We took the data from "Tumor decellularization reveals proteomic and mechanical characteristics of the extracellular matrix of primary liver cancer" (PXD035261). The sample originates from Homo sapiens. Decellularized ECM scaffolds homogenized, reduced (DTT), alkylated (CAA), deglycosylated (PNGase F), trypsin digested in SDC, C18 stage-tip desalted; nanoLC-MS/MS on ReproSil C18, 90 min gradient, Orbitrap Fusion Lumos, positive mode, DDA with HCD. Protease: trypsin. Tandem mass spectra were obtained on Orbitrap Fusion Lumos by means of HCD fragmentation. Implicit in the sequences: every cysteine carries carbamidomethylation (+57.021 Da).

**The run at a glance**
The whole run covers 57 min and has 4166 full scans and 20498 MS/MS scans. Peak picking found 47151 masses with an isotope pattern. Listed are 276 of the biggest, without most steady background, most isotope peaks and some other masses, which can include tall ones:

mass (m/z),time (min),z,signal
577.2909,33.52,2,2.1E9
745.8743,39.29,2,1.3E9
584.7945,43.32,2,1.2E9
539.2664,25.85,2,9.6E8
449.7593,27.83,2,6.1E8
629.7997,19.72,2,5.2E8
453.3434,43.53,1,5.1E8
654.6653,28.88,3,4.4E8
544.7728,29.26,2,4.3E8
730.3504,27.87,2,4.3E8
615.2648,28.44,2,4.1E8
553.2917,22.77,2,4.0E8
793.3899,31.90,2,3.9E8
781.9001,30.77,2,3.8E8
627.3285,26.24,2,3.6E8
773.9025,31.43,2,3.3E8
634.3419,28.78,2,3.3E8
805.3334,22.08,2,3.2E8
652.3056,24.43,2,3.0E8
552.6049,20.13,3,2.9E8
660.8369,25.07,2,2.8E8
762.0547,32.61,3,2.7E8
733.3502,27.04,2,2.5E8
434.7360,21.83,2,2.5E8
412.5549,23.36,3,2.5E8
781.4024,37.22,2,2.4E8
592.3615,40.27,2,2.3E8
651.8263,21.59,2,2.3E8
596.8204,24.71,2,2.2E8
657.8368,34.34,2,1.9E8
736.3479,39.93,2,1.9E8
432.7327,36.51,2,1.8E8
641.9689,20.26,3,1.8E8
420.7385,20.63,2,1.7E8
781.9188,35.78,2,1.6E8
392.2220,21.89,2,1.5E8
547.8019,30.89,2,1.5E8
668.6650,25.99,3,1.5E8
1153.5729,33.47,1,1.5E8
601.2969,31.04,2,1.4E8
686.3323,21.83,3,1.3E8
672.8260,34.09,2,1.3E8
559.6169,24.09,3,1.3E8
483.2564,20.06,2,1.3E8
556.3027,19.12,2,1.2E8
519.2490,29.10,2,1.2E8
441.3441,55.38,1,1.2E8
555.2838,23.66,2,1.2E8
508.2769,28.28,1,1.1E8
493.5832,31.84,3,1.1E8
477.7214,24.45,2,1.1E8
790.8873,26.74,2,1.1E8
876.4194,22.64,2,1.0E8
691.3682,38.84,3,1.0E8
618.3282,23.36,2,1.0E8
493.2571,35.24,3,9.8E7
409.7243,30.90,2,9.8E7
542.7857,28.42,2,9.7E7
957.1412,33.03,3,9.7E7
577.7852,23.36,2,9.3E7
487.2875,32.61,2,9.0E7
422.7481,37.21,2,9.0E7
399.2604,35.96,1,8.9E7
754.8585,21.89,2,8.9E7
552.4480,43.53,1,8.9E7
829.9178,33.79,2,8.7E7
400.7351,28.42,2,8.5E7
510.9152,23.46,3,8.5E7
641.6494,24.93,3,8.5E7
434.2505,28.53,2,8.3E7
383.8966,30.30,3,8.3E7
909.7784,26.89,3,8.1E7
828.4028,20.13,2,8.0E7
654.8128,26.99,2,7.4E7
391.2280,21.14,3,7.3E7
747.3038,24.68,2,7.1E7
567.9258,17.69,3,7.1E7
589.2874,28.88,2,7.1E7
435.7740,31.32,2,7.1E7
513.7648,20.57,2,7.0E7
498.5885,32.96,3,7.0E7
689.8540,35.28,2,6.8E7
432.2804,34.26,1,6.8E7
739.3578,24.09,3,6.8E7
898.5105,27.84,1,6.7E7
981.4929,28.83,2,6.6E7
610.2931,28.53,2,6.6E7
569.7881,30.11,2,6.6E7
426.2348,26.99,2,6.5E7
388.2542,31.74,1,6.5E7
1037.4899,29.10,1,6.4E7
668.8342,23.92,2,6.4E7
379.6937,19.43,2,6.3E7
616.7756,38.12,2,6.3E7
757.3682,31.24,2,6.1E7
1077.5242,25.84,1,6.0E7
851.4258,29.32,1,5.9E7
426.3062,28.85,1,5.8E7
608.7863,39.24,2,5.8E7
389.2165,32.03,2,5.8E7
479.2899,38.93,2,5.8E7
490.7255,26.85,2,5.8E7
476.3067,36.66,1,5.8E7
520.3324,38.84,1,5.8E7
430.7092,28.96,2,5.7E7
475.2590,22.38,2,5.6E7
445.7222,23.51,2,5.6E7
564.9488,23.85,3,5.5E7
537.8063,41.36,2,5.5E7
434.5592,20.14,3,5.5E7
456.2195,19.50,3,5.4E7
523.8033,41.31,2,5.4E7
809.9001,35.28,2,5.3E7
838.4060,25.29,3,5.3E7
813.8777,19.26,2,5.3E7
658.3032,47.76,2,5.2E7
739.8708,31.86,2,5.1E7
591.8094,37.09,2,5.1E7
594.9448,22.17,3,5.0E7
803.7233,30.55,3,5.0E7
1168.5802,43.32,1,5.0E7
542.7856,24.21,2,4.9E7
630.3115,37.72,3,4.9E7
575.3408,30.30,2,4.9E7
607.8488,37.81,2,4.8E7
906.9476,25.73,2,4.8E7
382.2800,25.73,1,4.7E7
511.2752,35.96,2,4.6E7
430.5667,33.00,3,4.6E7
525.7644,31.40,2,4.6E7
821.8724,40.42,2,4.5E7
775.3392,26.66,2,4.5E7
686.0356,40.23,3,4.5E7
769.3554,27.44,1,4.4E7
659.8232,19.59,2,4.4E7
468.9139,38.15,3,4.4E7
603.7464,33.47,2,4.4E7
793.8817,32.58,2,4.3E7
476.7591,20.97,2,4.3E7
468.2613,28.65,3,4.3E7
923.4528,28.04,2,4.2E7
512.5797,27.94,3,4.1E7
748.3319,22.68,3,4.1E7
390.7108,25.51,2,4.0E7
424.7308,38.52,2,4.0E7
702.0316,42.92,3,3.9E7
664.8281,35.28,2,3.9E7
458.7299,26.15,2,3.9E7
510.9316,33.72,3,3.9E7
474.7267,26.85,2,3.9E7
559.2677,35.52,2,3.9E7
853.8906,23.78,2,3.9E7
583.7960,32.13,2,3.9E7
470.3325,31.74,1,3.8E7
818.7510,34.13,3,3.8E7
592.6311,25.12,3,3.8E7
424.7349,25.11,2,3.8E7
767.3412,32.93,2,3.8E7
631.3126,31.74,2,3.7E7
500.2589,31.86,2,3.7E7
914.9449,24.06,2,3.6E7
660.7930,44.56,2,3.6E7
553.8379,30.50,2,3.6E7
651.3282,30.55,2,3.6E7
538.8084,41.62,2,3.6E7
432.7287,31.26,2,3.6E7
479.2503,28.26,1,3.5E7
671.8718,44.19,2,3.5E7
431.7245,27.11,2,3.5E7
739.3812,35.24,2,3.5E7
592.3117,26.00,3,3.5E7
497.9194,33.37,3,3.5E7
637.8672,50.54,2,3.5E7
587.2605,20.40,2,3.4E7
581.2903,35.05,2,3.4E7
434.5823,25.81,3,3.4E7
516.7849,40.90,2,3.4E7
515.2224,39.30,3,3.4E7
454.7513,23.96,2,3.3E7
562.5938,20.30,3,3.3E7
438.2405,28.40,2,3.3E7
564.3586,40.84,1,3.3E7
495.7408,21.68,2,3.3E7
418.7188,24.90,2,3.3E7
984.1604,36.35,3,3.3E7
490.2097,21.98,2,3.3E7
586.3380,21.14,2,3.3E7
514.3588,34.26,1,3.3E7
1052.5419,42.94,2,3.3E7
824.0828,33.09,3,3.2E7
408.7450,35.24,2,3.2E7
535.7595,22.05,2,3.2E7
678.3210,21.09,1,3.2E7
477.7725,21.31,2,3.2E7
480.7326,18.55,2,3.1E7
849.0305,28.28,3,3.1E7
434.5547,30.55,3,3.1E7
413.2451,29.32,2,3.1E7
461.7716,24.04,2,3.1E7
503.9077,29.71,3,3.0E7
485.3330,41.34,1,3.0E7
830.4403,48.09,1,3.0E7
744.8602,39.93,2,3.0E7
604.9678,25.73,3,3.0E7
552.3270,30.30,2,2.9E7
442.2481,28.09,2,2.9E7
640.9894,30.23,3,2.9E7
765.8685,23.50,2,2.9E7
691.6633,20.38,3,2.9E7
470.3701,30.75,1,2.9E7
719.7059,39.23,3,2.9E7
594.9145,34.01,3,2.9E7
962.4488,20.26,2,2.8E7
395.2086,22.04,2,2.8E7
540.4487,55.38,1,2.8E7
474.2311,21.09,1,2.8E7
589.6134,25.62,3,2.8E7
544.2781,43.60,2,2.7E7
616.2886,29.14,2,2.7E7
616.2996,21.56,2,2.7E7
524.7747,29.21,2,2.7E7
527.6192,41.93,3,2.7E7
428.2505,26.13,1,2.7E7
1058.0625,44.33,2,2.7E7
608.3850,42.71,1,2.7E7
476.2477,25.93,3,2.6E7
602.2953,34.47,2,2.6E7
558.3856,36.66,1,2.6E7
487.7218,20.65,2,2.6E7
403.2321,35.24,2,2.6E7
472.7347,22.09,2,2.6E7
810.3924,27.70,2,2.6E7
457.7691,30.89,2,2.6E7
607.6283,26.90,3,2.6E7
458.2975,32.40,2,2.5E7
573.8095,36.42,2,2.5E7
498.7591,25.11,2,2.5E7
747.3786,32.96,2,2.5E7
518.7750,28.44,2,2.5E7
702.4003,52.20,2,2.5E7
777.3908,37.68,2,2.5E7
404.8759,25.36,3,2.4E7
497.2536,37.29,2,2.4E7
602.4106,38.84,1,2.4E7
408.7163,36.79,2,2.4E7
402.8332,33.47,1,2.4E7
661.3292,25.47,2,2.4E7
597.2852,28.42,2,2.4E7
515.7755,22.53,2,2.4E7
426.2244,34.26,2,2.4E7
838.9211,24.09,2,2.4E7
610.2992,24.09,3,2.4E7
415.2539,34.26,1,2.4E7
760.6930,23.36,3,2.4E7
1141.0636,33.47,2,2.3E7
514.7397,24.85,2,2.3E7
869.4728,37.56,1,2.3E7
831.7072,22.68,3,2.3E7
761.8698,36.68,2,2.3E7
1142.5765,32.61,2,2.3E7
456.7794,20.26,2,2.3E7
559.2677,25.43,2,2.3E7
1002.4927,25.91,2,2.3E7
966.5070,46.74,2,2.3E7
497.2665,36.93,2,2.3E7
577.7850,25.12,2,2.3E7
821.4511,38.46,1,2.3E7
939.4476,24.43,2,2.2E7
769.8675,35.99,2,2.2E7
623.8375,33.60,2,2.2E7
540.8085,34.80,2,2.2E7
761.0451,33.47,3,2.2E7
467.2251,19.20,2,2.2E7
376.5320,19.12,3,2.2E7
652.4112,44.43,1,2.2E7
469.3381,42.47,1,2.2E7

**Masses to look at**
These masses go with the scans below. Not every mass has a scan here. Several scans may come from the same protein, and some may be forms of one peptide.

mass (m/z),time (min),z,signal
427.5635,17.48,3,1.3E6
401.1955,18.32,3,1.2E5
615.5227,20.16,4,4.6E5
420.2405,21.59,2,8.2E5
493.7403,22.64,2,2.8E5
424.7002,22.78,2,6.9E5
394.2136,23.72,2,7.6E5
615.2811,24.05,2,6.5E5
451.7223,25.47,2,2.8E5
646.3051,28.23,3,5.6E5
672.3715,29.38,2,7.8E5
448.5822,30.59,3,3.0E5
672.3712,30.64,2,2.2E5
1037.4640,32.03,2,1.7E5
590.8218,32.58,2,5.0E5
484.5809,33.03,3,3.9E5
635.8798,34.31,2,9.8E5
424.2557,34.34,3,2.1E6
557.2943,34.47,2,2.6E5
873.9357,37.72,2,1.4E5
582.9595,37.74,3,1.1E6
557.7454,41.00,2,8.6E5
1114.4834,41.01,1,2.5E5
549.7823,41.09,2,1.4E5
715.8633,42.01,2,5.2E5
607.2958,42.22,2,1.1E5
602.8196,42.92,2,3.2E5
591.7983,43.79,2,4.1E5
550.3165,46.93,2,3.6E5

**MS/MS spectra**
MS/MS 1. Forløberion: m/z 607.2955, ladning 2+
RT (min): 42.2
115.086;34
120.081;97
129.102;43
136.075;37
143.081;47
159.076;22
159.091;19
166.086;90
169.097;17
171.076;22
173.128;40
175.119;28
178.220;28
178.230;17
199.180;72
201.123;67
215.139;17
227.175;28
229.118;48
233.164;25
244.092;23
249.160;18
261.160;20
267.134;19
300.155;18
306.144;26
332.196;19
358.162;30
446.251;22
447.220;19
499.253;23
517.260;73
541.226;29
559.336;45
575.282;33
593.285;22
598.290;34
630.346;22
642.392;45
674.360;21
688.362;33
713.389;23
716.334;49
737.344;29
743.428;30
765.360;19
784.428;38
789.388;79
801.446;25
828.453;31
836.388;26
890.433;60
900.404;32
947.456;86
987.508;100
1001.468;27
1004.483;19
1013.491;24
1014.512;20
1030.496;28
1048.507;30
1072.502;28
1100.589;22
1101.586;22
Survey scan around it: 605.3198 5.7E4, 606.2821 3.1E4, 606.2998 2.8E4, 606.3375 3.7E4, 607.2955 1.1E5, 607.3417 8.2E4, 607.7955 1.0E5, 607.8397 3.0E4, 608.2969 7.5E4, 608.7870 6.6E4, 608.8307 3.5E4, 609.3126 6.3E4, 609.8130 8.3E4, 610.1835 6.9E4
Match: RAFAIDDTGTF [0.99]
Fragment ions: 166.086 y1 | 267.134 y2 | 446.251 b4 | 559.336 b5 | 674.360 b6 | 789.388 b7 | 890.433 b8 | 947.456 b9 | 1048.507 b10 | 306.144 y3-H2O | 1030.496 b10-H2O | 598.290 p-H2O++ | 300.155 int AID | 332.196 int FAI | 447.220 int FAID | 120.081 F immonium

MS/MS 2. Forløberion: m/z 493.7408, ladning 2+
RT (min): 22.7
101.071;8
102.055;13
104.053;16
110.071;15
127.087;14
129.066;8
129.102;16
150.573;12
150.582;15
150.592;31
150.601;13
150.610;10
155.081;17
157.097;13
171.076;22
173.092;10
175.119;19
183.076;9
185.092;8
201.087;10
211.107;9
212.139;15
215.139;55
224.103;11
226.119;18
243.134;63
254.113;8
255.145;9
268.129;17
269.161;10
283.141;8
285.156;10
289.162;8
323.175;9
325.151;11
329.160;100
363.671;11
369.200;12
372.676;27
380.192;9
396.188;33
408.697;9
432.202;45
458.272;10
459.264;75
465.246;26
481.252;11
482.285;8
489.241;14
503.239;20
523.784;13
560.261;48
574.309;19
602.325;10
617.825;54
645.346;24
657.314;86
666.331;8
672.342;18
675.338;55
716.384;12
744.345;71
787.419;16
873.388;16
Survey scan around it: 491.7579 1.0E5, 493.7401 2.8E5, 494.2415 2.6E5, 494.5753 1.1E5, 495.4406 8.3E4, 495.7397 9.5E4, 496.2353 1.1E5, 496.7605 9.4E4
Match: LESPGAPCR [0.99]
Fragment ions: 175.119 y1 | 432.202 y3 | 503.239 y4 | 560.261 y5 | 657.314 y6 | 329.160 y6++ | 744.345 y7 | 372.676 y7++ | 873.388 y8 | 243.134 b2 | 363.671 y7-H2O++ | 215.139 a2 | 101.071 int GA-CO | 127.087 int PG-CO | 129.066 int GA | 155.081 int PG | 157.097 int SP-CO | 185.092 int SP | 226.119 int PGA | 102.055 E immonium

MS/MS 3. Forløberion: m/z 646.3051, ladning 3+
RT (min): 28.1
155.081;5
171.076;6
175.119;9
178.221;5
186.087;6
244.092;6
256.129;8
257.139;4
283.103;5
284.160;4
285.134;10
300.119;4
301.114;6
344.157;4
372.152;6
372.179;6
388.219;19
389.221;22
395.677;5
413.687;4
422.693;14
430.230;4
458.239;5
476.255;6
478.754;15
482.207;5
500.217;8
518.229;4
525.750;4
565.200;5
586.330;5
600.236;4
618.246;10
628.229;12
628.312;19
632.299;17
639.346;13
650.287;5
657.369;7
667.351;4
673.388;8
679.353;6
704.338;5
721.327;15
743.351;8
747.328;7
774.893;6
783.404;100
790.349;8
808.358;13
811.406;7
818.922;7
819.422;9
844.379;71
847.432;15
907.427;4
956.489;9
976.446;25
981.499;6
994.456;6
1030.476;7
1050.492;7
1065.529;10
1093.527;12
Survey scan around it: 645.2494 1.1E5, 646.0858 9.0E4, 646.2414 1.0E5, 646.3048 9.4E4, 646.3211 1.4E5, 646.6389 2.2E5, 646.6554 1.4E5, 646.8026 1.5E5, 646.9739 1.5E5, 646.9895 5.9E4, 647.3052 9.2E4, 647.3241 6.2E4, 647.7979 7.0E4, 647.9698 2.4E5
Match: RTDYNASVSVPDSSGPER [0.99]
Fragment ions: 175.119 y1 | 458.239 y4 | 632.299 y6 | 747.328 y7 | 844.379 y8 | 422.693 y8++ | 1030.476 y10 | 650.287 b5 | 721.327 b6 | 808.358 b7 | 907.427 b8 | 994.456 b9 | 1093.527 b10 | 413.687 y8-H2O++ | 790.349 b7-H2O | 395.677 b7-H2O++ | 976.446 b9-H2O | 1065.529 a10 | 284.160 int SVP | 300.119 int PDS

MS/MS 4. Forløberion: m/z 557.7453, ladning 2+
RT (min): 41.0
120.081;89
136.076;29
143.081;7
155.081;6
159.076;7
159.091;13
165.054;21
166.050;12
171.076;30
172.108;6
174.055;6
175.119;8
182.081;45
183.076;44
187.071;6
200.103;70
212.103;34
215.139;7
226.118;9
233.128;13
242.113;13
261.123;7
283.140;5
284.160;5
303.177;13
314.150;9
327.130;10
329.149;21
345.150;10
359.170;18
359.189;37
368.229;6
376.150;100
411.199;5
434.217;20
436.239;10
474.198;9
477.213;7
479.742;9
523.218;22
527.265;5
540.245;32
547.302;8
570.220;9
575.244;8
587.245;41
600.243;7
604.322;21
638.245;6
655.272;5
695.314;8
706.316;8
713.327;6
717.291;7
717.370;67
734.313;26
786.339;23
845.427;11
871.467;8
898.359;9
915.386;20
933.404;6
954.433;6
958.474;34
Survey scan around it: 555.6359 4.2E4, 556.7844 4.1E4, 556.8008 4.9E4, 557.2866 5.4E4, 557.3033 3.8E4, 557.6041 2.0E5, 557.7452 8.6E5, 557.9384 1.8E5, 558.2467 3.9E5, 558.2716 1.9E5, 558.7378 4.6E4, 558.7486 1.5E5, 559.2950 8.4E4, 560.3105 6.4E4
Match: AQPYDPNFY [0.99]
Fragment ions: 182.081 y1 | 329.149 y2 | 540.245 y4 | 655.272 y5 | 915.386 y7 | 200.103 b2 | 575.244 b5 | 786.339 b7 | 933.404 b8 | 523.218 y4-NH3 | 638.245 y5-NH3 | 898.359 y7-NH3 | 183.076 b2-NH3 | 172.108 a2 | 327.130 int DPN | 359.170 int PNF | 376.150 int PYD | 474.198 int DPNF | 587.245 int PYDPN | 734.313 int PYDPNF | 120.081 F immonium | 136.076 Y immonium

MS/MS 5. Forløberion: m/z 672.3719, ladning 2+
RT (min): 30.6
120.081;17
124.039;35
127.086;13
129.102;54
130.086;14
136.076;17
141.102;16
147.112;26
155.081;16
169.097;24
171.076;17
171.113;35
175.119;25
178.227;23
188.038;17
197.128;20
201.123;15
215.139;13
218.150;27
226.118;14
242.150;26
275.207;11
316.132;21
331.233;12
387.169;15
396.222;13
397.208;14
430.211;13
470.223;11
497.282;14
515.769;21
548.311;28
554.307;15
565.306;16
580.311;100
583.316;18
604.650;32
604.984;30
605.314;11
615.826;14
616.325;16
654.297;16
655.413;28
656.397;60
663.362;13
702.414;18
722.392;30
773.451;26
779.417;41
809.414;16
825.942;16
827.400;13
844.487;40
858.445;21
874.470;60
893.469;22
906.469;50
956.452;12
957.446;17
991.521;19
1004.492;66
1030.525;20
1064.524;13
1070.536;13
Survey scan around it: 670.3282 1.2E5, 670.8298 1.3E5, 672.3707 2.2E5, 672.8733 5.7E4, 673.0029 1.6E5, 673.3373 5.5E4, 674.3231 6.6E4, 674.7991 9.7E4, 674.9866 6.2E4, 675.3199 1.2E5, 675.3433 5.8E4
Match: LTVHNFDELKK [0.99]
Fragment ions: 147.112 y1 | 275.207 y2 | 779.417 y6 | 893.469 y7 | 1030.525 y8 | 515.769 y8++ | 615.826 y10++ | 215.139 b2 | 565.306 b5 | 827.400 b7 | 956.452 b8 | 129.102 y1-H2O | 130.086 y1-NH3 | 197.128 b2-H2O | 663.362 p-H2O++ | 120.081 F immonium | 616.325 y10++ iso1

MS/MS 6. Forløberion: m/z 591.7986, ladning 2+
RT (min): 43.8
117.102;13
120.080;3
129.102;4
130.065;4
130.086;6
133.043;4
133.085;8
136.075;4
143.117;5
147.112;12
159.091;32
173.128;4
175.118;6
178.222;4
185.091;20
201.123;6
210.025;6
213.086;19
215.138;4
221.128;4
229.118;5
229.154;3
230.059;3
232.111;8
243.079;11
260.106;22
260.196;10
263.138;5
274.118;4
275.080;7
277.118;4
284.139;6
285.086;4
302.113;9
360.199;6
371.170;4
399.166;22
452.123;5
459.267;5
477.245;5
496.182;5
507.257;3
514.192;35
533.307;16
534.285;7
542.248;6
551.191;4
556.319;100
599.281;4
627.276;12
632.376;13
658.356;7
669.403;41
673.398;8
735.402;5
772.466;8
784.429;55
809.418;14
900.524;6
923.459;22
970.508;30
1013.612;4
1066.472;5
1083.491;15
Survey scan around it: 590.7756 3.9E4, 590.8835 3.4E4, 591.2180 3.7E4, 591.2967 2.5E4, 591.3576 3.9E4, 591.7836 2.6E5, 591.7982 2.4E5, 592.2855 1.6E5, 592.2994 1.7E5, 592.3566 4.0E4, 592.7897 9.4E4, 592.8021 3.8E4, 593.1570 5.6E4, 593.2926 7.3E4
Match: DPWDLPVGQR [0.99]
Fragment ions: 175.118 y1 | 360.199 y3 | 459.267 y4 | 556.319 y5 | 669.403 y6 | 784.429 y7 | 970.508 y8 | 534.285 y9++ | 213.086 b2 | 399.166 b3 | 514.192 b4 | 627.276 b5 | 477.245 y8-NH3++ | 496.182 b4-H2O | 185.091 a2 | 371.170 a3 | 599.281 a5 | 201.123 int DL-CO | 229.118 int DL | 274.118 int WD-CO | 284.139 int PW | 302.113 int WD | 159.091 W immonium

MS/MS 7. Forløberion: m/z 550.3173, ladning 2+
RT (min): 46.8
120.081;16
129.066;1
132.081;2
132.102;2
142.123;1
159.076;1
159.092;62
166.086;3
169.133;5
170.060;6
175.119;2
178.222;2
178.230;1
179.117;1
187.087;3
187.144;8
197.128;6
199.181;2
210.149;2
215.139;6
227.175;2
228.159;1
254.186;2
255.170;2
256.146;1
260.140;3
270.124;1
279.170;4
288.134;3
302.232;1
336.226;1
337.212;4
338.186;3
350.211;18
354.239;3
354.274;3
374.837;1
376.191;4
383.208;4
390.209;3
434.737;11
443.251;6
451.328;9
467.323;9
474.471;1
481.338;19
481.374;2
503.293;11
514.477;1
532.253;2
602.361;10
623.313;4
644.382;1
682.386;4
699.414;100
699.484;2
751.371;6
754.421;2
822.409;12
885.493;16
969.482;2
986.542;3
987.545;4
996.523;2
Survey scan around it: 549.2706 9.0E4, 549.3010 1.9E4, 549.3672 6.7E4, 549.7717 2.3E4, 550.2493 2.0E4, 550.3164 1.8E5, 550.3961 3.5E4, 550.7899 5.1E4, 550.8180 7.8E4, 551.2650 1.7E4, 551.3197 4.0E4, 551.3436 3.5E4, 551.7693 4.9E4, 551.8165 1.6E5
Match: LTWPVLQSR [0.99]
Fragment ions: 175.119 y1 | 390.209 y3 | 503.293 y4 | 602.361 y5 | 699.414 y6 | 350.211 y6++ | 885.493 y7 | 443.251 y7++ | 986.542 y8 | 215.139 b2 | 682.386 y6-NH3 | 434.737 y7-NH3++ | 197.128 b2-H2O | 383.208 b3-H2O | 187.144 a2 | 260.140 int TW-CO | 270.124 int TW-H2O | 288.134 int TW | 159.092 W immonium

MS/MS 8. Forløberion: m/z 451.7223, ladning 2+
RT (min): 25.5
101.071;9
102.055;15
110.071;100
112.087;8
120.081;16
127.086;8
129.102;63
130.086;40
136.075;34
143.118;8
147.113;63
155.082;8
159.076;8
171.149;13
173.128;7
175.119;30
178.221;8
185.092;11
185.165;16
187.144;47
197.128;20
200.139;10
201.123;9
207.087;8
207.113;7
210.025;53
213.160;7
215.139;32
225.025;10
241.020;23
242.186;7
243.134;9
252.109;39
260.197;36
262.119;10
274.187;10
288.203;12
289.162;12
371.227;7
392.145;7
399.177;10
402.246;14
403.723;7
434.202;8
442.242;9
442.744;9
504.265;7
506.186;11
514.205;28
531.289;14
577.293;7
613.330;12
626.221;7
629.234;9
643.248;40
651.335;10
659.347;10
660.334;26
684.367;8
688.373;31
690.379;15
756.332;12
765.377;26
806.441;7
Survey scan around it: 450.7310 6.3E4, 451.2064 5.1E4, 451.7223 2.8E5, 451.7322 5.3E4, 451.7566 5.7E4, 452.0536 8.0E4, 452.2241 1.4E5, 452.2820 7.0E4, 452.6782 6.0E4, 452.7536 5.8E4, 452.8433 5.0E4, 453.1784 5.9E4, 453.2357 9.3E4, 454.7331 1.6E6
Match: HNFDELK [0.99]
Fragment ions: 147.113 y1 | 260.197 y2 | 504.265 y4 | 651.335 y5 | 765.377 y6 | 252.109 b2 | 399.177 b3 | 514.205 b4 | 643.248 b5 | 756.332 b6 | 129.102 y1-H2O | 130.086 y1-NH3 | 242.186 y2-H2O | 371.227 y3-H2O | 626.221 b5-NH3 | 392.145 int FDE | 506.186 int NFDE | 102.055 E immonium | 110.071 H immonium | 120.081 F immonium

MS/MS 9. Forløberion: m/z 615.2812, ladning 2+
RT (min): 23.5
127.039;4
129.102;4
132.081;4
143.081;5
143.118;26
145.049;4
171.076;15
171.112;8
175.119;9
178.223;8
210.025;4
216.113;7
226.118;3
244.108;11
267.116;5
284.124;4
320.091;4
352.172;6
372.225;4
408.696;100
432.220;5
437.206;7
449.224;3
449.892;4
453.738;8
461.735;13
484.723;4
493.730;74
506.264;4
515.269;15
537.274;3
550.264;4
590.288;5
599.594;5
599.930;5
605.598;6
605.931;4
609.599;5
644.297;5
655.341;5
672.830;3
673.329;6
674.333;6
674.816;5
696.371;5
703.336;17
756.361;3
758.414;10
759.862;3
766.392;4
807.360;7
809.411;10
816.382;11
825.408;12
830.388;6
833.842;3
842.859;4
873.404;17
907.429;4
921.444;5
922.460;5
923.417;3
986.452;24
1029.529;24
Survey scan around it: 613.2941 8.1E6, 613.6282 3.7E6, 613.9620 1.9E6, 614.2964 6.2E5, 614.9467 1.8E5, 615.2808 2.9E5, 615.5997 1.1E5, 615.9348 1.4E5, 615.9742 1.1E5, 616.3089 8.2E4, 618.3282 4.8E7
Match: GWP[+15.9949]GP[+15.9949]P[+15.9949]GTP[+15.9949]GSR [0.75]
Fragment ions: 175.119 y1 | 432.220 y4 | 590.288 y6 | 703.336 y7 | 352.172 y7++ | 816.382 y8 | 408.696 y8++ | 873.404 y9 | 437.206 y9++ | 986.452 y10 | 493.730 y10++ | 244.108 b2 | 484.723 y10-H2O++ | 216.113 a2 | 143.081 int P[+15.9949]G-CO | 171.076 int P[+15.9949]G | 284.124 int P[+15.9949]GP[+15.9949]

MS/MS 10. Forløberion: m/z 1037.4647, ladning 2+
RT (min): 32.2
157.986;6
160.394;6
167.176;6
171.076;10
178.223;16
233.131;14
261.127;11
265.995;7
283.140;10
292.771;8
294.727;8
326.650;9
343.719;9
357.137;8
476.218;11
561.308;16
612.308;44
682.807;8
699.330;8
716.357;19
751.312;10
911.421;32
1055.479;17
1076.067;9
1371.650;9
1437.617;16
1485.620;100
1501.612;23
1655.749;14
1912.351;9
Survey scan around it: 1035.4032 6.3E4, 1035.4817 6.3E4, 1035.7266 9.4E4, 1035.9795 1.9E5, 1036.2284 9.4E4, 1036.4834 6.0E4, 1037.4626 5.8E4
Match: M[+15.9949]ISAGLP[+15.9949]GEMGSP[+15.9949]GEP[+15.9949]GPP[+15.9949]GR [0.30]; else M[+15.9949]ISAGLPGEM[+15.9949]GSP[+15.9949]GEP[+15.9949]GPP[+15.9949]GR [0.05]
Too few site-determining ions to place the modification firmly.
Fragment ions (best match): 612.308 y6 | 911.421 y9 | 1055.479 y11 | 1485.620 y15 | 1655.749 y17 | 261.127 b2 | 476.218 b5 | 233.131 a2 | 171.076 int P[+15.9949]G

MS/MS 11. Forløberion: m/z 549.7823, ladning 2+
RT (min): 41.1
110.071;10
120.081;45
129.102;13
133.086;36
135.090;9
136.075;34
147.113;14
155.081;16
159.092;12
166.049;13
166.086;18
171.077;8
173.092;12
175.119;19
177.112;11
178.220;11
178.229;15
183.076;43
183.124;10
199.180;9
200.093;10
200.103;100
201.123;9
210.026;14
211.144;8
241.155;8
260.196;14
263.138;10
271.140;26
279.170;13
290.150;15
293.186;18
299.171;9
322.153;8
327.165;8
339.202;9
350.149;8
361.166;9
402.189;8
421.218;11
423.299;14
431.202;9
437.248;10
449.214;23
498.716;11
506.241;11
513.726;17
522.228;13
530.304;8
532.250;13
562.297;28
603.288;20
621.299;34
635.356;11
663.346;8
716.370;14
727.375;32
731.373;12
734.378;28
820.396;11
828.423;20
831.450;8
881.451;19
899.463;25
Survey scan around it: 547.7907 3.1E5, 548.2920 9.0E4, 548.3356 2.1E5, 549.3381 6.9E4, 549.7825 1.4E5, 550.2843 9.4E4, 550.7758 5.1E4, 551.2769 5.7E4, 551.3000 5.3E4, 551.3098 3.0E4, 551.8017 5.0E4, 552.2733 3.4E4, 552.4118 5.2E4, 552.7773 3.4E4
Match: AQATPDHVLF [0.99]
Fragment ions: 166.086 y1 | 279.170 y2 | 727.375 y6 | 828.423 y7 | 899.463 y8 | 200.103 b2 | 271.140 b3 | 361.166 b7++ | 820.396 b8 | 881.451 y8-H2O | 183.076 b2-NH3 | 402.189 b8-NH3++ | 449.214 int PDHV | 562.297 int PDHVL | 110.071 H immonium | 120.081 F immonium

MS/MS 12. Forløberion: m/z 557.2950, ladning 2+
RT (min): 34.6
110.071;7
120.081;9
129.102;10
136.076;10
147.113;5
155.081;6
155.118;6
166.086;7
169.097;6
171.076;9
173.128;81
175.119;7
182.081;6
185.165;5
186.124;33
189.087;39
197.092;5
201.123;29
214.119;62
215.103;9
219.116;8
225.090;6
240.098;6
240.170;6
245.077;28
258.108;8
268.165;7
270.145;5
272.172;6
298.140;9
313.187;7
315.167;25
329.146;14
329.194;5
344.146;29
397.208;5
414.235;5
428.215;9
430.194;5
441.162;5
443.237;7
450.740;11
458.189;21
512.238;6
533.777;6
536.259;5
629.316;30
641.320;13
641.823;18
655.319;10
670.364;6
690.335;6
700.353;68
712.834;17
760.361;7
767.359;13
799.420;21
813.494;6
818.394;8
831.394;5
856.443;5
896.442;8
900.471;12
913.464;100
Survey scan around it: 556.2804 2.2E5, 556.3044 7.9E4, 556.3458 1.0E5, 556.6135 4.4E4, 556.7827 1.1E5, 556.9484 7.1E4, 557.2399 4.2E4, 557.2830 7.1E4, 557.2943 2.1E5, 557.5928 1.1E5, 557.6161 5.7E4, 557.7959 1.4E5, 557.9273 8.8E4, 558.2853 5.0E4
Match: TVNVAWNGPR [0.99]
Fragment ions: 175.119 y1 | 272.172 y2 | 329.194 y3 | 443.237 y4 | 629.316 y5 | 700.353 y6 | 799.420 y7 | 913.464 y8 | 201.123 b2 | 315.167 b3 | 414.235 b4 | 896.442 y8-NH3 | 298.140 b3-NH3 | 397.208 b4-NH3 | 173.128 a2 | 155.081 int GP | 186.124 int VN-CO | 214.119 int VN | 313.187 int VNV

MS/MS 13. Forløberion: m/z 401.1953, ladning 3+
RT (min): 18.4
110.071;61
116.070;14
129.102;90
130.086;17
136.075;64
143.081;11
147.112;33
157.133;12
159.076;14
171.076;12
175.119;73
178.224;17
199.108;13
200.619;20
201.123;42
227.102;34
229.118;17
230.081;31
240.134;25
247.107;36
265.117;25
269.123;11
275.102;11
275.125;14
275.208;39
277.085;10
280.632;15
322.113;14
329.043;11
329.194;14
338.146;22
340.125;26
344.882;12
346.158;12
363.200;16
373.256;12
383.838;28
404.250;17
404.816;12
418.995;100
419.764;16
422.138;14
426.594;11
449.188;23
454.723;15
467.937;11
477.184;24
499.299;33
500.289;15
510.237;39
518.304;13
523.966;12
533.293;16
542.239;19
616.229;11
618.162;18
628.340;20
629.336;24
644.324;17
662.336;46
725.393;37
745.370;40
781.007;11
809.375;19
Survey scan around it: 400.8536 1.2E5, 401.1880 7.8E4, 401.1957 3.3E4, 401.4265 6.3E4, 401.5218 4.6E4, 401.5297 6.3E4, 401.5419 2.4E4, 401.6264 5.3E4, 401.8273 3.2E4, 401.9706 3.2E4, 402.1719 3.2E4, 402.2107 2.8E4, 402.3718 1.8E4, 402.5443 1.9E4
Match: DSHHPEVPQR [0.99]
Fragment ions: 175.119 y1 | 200.619 y3++ | 499.299 y4 | 628.340 y5 | 725.393 y6 | 363.200 y6++ | 340.125 b3 | 477.184 b4 | 322.113 b3-H2O | 449.188 a4 | 110.071 H immonium

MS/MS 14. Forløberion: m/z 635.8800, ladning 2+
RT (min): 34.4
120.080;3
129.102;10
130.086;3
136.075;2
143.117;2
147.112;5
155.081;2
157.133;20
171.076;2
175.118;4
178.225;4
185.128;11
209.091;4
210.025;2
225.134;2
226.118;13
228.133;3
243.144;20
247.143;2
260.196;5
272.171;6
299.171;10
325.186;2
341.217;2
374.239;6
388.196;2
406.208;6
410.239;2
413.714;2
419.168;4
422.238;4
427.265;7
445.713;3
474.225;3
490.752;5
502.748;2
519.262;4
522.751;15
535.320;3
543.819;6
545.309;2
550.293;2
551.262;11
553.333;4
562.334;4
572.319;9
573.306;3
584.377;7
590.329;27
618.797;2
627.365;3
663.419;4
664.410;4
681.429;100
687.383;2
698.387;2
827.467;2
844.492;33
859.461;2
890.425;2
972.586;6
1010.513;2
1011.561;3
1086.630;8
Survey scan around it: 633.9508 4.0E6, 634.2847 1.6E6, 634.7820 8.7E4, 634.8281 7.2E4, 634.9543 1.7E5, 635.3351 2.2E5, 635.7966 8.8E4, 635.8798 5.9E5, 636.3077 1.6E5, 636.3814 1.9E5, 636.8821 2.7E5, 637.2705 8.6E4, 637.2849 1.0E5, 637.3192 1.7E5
Match: AINKYPPINLK [0.99]
Fragment ions: 147.112 y1 | 260.196 y2 | 374.239 y3 | 584.377 y5 | 681.429 y6 | 341.217 y6++ | 844.492 y7 | 972.586 y8 | 1086.630 y9 | 543.819 y9++ | 185.128 b2 | 299.171 b3 | 427.265 b4 | 590.329 b5 | 687.383 b6 | 1011.561 b9 | 129.102 y1-H2O | 130.086 y1-NH3 | 827.467 y7-NH3 | 410.239 b4-NH3 | 572.319 b5-H2O | 573.306 b5-NH3 | 157.133 a2 | 562.334 a5 | 627.365 p-NH3++ | 228.133 int IN | 243.144 int NK | 325.186 int PIN | 406.208 int NKY | 422.238 int PPIN | 535.320 int PPINL | 136.075 Y immonium

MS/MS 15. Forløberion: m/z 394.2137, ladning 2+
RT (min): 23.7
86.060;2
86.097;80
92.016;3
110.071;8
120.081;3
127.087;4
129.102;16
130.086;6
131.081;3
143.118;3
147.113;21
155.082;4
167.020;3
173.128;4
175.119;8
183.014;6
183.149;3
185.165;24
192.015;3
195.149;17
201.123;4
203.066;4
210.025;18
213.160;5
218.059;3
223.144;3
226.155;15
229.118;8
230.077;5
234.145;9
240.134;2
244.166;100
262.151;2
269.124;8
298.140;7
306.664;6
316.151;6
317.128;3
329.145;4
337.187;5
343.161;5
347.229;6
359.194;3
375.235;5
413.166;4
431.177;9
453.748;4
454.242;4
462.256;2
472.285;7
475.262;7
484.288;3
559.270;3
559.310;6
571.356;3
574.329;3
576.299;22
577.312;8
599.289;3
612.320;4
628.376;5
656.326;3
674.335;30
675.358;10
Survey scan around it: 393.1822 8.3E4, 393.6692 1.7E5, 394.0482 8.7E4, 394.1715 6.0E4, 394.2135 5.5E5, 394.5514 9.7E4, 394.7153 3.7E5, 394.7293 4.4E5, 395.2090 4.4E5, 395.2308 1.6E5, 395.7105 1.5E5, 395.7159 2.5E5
Match: LN[+0.9840]SIDPK [0.99]
Fragment ions: 147.113 y1 | 244.166 y2 | 359.194 y3 | 559.310 y5 | 674.335 y6 | 229.118 b2 | 316.151 b3 | 129.102 y1-H2O | 130.086 y1-NH3 | 226.155 y2-H2O | 656.326 y6-H2O | 298.140 b3-H2O | 201.123 a2 | 203.066 int N[+0.9840]S | 431.177 int N[+0.9840]SID | 86.097 L/I immonium

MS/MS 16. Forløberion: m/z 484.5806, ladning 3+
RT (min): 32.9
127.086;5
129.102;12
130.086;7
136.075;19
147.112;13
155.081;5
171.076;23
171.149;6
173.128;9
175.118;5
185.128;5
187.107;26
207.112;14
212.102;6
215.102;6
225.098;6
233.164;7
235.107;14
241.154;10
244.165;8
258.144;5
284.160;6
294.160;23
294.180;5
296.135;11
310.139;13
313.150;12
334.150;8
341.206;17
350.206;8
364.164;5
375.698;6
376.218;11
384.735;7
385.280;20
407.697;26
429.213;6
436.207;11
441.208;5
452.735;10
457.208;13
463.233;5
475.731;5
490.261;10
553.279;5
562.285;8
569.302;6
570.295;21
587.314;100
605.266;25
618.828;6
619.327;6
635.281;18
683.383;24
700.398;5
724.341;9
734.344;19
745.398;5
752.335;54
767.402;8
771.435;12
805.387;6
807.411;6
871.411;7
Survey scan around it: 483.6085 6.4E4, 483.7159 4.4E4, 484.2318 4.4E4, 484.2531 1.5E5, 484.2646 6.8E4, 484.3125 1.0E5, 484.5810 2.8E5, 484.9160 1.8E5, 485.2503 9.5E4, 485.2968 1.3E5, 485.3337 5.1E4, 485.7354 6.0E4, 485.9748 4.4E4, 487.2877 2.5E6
Match: SHAPPDFLPNTQK [0.99]
Fragment ions: 147.112 y1 | 376.218 y3 | 490.261 y4 | 587.314 y5 | 294.160 y5++ | 700.398 y6 | 225.098 b2 | 296.135 b3 | 605.266 b6 | 752.335 b7 | 129.102 y1-H2O | 130.086 y1-NH3 | 258.144 y2-NH3 | 569.302 y5-H2O | 724.341 a7 | 212.102 int PN | 310.139 int PPD | 313.150 int PNT | 441.208 int PNTQ | 457.208 int PPDF | 570.295 int PPDFL

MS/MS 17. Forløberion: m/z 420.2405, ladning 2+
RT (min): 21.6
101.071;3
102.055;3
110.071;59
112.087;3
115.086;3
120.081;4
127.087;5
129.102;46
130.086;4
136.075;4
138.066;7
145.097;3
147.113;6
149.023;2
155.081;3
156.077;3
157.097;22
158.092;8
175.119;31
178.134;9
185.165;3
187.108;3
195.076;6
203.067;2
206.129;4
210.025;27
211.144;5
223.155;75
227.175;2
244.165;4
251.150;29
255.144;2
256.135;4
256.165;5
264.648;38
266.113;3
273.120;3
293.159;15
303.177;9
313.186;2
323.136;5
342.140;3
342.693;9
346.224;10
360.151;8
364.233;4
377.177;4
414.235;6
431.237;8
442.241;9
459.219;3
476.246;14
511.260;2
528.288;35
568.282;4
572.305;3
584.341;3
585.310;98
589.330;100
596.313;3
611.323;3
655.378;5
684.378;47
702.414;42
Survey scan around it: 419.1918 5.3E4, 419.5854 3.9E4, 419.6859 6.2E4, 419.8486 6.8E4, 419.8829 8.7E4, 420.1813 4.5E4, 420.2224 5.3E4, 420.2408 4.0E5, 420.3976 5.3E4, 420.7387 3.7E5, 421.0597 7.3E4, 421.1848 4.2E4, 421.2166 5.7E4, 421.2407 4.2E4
Match: HILVSDR [0.98]
Fragment ions: 175.119 y1 | 377.177 y3 | 476.246 y4 | 589.330 y5 | 702.414 y6 | 251.150 b2 | 364.233 b3 | 158.092 y1-NH3 | 273.120 y2-NH3 | 360.151 y3-NH3 | 459.219 y4-NH3 | 572.305 y5-NH3 | 346.224 b3-H2O | 223.155 a2 | 187.108 int VS | 203.067 int SD | 227.175 int IL | 110.071 H immonium | 112.087 R-NH3 immonium

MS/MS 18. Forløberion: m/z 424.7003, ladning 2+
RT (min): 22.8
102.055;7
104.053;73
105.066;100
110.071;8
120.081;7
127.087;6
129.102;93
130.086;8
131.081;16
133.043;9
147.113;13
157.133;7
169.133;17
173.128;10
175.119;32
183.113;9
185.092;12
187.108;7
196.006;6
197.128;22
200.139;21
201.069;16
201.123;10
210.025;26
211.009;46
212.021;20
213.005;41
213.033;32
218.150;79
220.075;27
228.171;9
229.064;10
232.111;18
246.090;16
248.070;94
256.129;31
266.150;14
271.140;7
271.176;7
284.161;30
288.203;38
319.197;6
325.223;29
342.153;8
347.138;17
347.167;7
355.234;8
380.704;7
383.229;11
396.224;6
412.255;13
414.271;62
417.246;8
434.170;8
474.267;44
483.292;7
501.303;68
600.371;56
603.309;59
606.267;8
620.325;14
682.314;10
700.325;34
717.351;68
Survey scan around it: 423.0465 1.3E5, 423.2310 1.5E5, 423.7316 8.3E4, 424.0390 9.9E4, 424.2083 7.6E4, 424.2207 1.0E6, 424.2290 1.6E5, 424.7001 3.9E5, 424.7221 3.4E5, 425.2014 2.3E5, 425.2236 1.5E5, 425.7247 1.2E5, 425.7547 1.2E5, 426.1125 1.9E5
Match: MNEGELR [0.99]
Fragment ions: 175.119 y1 | 288.203 y2 | 417.246 y3 | 474.267 y4 | 603.309 y5 | 717.351 y6 | 246.090 b2 | 271.176 y2-NH3 | 700.325 y6-NH3 | 229.064 b2-NH3 | 347.138 a3 | 102.055 E immonium | 104.053 M immonium

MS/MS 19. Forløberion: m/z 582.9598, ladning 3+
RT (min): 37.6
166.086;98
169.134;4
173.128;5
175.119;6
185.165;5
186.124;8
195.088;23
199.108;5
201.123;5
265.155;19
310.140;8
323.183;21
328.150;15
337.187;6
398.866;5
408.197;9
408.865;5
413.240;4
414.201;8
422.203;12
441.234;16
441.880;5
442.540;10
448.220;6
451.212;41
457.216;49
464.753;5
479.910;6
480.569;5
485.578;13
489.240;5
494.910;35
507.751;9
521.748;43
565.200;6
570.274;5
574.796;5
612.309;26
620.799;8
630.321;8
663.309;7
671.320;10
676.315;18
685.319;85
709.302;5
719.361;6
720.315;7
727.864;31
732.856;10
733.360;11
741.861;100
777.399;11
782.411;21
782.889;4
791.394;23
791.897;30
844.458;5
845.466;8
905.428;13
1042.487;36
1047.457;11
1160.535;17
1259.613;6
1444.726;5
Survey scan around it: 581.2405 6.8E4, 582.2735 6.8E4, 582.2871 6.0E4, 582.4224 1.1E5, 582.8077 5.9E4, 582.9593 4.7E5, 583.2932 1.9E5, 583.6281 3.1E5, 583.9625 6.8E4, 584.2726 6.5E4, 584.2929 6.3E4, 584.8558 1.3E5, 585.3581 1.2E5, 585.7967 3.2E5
Match: HGKPECPVHPTELVF [0.99]
Fragment ions: 166.086 y1 | 265.155 y2 | 195.088 b2 | 323.183 b3 | 709.302 b6 | 905.428 b8 | 1042.487 b9 | 521.748 b9++ | 570.274 b10++ | 620.799 b11++ | 685.319 b12++ | 741.861 b13++ | 791.394 b14++ | 676.315 b12-H2O++ | 732.856 b13-H2O++ | 782.889 b14-NH3++ | 186.124 int GK | 199.108 int PT | 310.140 int PTE-H2O | 328.150 int PTE | 441.234 int PTEL | 720.315 int PECPVH | 733.360 b13-H2O++ iso1 | 791.897 b14++ iso1

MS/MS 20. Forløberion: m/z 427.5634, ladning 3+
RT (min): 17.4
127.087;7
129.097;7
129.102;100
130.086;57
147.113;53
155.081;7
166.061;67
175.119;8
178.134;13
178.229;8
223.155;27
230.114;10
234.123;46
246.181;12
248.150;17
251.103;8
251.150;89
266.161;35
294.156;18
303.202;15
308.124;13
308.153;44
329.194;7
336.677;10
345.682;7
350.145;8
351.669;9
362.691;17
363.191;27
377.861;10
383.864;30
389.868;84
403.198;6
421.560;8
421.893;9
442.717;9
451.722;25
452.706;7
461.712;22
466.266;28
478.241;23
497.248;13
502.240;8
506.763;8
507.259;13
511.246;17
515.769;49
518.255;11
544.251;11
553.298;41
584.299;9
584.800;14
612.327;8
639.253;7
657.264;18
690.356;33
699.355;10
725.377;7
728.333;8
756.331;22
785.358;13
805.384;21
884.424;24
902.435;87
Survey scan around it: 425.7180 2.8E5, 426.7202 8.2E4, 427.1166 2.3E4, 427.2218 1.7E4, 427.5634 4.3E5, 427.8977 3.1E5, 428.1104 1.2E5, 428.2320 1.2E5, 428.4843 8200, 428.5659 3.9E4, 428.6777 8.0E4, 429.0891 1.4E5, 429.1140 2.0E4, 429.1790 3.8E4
Match: IHKPDHSYGVK [0.99]
Fragment ions: 147.113 y1 | 246.181 y2 | 303.202 y3 | 466.266 y4 | 553.298 y5 | 690.356 y6 | 345.682 y6++ | 805.384 y7 | 403.198 y7++ | 902.435 y8 | 451.722 y8++ | 515.769 y9++ | 584.299 y10++ | 389.868 y10+++ | 251.150 b2 | 518.255 b9++ | 129.102 y1-H2O | 130.086 y1-NH3 | 336.677 y6-H2O++ | 884.424 y8-H2O | 442.717 y8-H2O++ | 506.763 y9-H2O++ | 507.259 y9-NH3++ | 223.155 a2 | 421.560 p-H2O+++ | 251.103 int SY | 266.161 int HK | 308.124 int SYG | 350.145 int PDH | 478.241 int HKPD | 657.264 int PDHSYG | 421.893 p-H2O+++ iso1

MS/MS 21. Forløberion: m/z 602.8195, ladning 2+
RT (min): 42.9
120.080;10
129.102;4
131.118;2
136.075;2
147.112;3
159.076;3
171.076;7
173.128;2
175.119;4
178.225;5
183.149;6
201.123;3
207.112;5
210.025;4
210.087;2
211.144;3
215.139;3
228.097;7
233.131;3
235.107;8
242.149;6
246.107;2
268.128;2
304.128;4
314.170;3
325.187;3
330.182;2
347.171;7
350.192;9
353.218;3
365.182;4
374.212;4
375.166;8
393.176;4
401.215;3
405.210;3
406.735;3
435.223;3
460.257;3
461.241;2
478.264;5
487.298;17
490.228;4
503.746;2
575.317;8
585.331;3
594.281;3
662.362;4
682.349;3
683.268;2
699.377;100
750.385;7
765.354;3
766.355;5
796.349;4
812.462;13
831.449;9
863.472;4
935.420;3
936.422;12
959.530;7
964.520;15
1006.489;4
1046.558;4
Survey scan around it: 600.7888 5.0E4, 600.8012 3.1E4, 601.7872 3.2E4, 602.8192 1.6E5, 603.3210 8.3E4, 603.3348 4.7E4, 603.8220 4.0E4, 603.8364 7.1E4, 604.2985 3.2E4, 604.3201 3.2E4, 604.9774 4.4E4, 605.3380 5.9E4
Match: ASSFLPDIAQR [0.99]
Fragment ions: 175.119 y1 | 374.212 y3 | 487.298 y4 | 699.377 y6 | 350.192 y6++ | 812.462 y7 | 406.735 y7++ | 959.530 y8 | 1046.558 y9 | 159.076 b2 | 246.107 b3 | 393.176 b4 | 682.349 y6-NH3 | 228.097 b3-H2O | 375.166 b4-H2O | 365.182 a4 | 183.149 int LP-CO | 207.112 int SF-CO | 211.144 int LP | 235.107 int SF | 435.223 int SSFL | 120.080 F immonium

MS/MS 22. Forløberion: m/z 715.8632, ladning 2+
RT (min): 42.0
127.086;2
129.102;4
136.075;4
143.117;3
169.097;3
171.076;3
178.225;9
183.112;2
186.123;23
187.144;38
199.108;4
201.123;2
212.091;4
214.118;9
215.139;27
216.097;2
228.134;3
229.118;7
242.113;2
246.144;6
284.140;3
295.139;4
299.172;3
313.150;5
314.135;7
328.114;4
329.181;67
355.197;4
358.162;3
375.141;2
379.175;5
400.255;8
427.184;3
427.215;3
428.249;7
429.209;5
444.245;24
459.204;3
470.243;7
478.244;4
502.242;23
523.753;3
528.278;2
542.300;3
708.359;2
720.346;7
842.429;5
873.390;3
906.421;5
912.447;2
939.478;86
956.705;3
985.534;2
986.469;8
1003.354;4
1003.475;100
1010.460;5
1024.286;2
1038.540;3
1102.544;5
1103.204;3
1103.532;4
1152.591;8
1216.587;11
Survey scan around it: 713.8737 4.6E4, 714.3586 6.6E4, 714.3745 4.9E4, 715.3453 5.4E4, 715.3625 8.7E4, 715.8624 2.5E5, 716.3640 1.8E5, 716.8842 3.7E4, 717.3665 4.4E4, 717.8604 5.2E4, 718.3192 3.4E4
Match: TINVPWNQVGM[+15.9949]R [0.99]
Fragment ions: 379.175 y3 | 478.244 y4 | 720.346 y6 | 906.421 y7 | 1003.475 y8 | 502.242 y8++ | 1102.544 y9 | 1216.587 y10 | 215.139 b2 | 329.181 b3 | 428.249 b4 | 542.300 y5-CH4SO | 842.429 y7-CH4SO | 939.478 y8-CH4SO | 470.243 y8-CH4SO++ | 1038.540 y9-CH4SO | 1152.591 y10-CH4SO | 187.144 a2 | 400.255 a4 | 186.123 int NV-CO | 214.118 int NV | 228.134 int IN | 284.140 int PW

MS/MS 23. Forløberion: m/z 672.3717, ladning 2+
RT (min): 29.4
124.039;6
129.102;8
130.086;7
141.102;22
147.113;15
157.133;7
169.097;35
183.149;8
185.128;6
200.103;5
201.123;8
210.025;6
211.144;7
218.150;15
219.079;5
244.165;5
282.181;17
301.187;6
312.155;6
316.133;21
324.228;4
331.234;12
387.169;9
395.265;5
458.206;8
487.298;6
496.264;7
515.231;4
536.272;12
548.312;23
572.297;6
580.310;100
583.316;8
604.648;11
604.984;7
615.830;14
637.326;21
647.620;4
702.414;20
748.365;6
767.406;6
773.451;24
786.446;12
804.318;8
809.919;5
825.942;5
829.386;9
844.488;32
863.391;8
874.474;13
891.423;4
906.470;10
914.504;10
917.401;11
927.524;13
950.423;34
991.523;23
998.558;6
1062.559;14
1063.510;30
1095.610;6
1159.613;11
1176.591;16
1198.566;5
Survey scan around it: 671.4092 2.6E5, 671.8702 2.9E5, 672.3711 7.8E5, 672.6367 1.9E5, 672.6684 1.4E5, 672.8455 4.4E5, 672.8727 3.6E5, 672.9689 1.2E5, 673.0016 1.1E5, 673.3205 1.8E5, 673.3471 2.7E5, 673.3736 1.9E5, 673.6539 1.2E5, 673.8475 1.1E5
Match: IAPAM[+15.9949]AAGNTVIAK [0.99]
Fragment ions: 147.113 y1 | 218.150 y2 | 331.234 y3 | 702.414 y7 | 773.451 y8 | 844.488 y9 | 991.523 y10 | 496.264 y10++ | 1062.559 y11 | 1159.613 y12 | 580.310 y12++ | 615.830 y13++ | 185.128 b2 | 282.181 b3 | 129.102 y1-H2O | 130.086 y1-NH3 | 201.123 y2-NH3 | 927.524 y10-CH4SO | 998.558 y11-CH4SO | 1095.610 y12-CH4SO | 548.312 y12-CH4SO++ | 157.133 a2 | 141.102 int AP-CO | 169.097 int AP | 200.103 int AAG | 219.079 int AM[+15.9949] | 316.133 int PAM[+15.9949] | 387.169 int APAM[+15.9949] | 458.206 int PAM[+15.9949]AA | 515.231 int PAM[+15.9949]AAG

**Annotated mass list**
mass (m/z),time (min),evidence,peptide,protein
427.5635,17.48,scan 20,IHKPDHSYGVK,COL6A6
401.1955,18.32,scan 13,DSHHPEVPQR,HDAC6
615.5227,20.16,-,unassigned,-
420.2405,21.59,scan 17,HILVSDR,CHST14
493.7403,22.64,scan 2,LESPGAPCR,HDAC6
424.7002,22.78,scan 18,MNEGELR,HDAC6
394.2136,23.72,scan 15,LN[+0.9840]SIDPK,COL6A6
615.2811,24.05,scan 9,GWP[+15.9949]GP[+15.9949]P[+15.9949]GTP[+15.9949]GSR (uncertain),"COL6A6, if the peptide is right"
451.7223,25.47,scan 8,HNFDELK,COL6A6
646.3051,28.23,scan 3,RTDYNASVSVPDSSGPER,HNRNPK
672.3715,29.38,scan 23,IAPAM[+15.9949]AAGNTVIAK,ALDH8A1
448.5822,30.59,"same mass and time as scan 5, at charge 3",LTVHNFDELKK,COL6A6
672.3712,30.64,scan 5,LTVHNFDELKK,COL6A6
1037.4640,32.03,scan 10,M[+15.9949]ISAGLP[+15.9949]GEMGSP[+15.9949]GEP[+15.9949]GPP[+15.9949]GR (only a guess),"COL6A6, if the peptide is right"
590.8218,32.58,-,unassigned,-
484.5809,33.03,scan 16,SHAPPDFLPNTQK,COL6A6
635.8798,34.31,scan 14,AINKYPPINLK,COL6A6
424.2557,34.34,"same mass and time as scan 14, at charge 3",AINKYPPINLK,COL6A6
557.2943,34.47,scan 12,TVNVAWNGPR,HDAC6
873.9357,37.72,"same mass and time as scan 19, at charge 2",HGKPECPVHPTELVF,COL6A6
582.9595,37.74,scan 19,HGKPECPVHPTELVF,COL6A6
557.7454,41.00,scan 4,AQPYDPNFY,HNRNPK
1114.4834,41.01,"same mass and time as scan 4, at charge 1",AQPYDPNFY,HNRNPK
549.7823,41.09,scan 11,AQATPDHVLF,DIP2B
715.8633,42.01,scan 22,TINVPWNQVGM[+15.9949]R,HDAC6
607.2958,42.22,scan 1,RAFAIDDTGTF,COL6A6
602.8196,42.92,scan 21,ASSFLPDIAQR,GALT
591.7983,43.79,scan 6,DPWDLPVGQR,CHST14
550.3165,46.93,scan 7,LTWPVLQSR,HDAC6

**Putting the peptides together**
- Scans 1, 5, 8, 14, 15, 16, 19 and 20: 8 peptides of Collagen alpha-6(VI) chain (COL6A6, A6NMZ7). These scans cover residues 1156-1166, 1746-1760, 1908-1918, 2014-2026, 2147-2157, 2169-2179 and 2185-2191 of its 2263 residues. Scans 9 and 10 may belong here too.
- Scans 2, 7, 12, 13, 18 and 22: 6 peptides of Protein deacetylase HDAC6 (HDAC6, Q9UBN7). These scans cover residues 159-165, 304-315, 410-418, 472-480, 497-506 and 700-709 of its 1215 residues.
- Scans 3 and 4: 2 peptides of Heterogeneous nuclear ribonucleoprotein K (HNRNPK, P61978). These scans cover residues 69-86 and 222-230 of its 463 residues.
- Scans 6 and 17: 2 peptides of Carbohydrate sulfotransferase 14 (CHST14, Q8NCH0). These scans cover residues 125-134 and 140-146 of its 376 residues.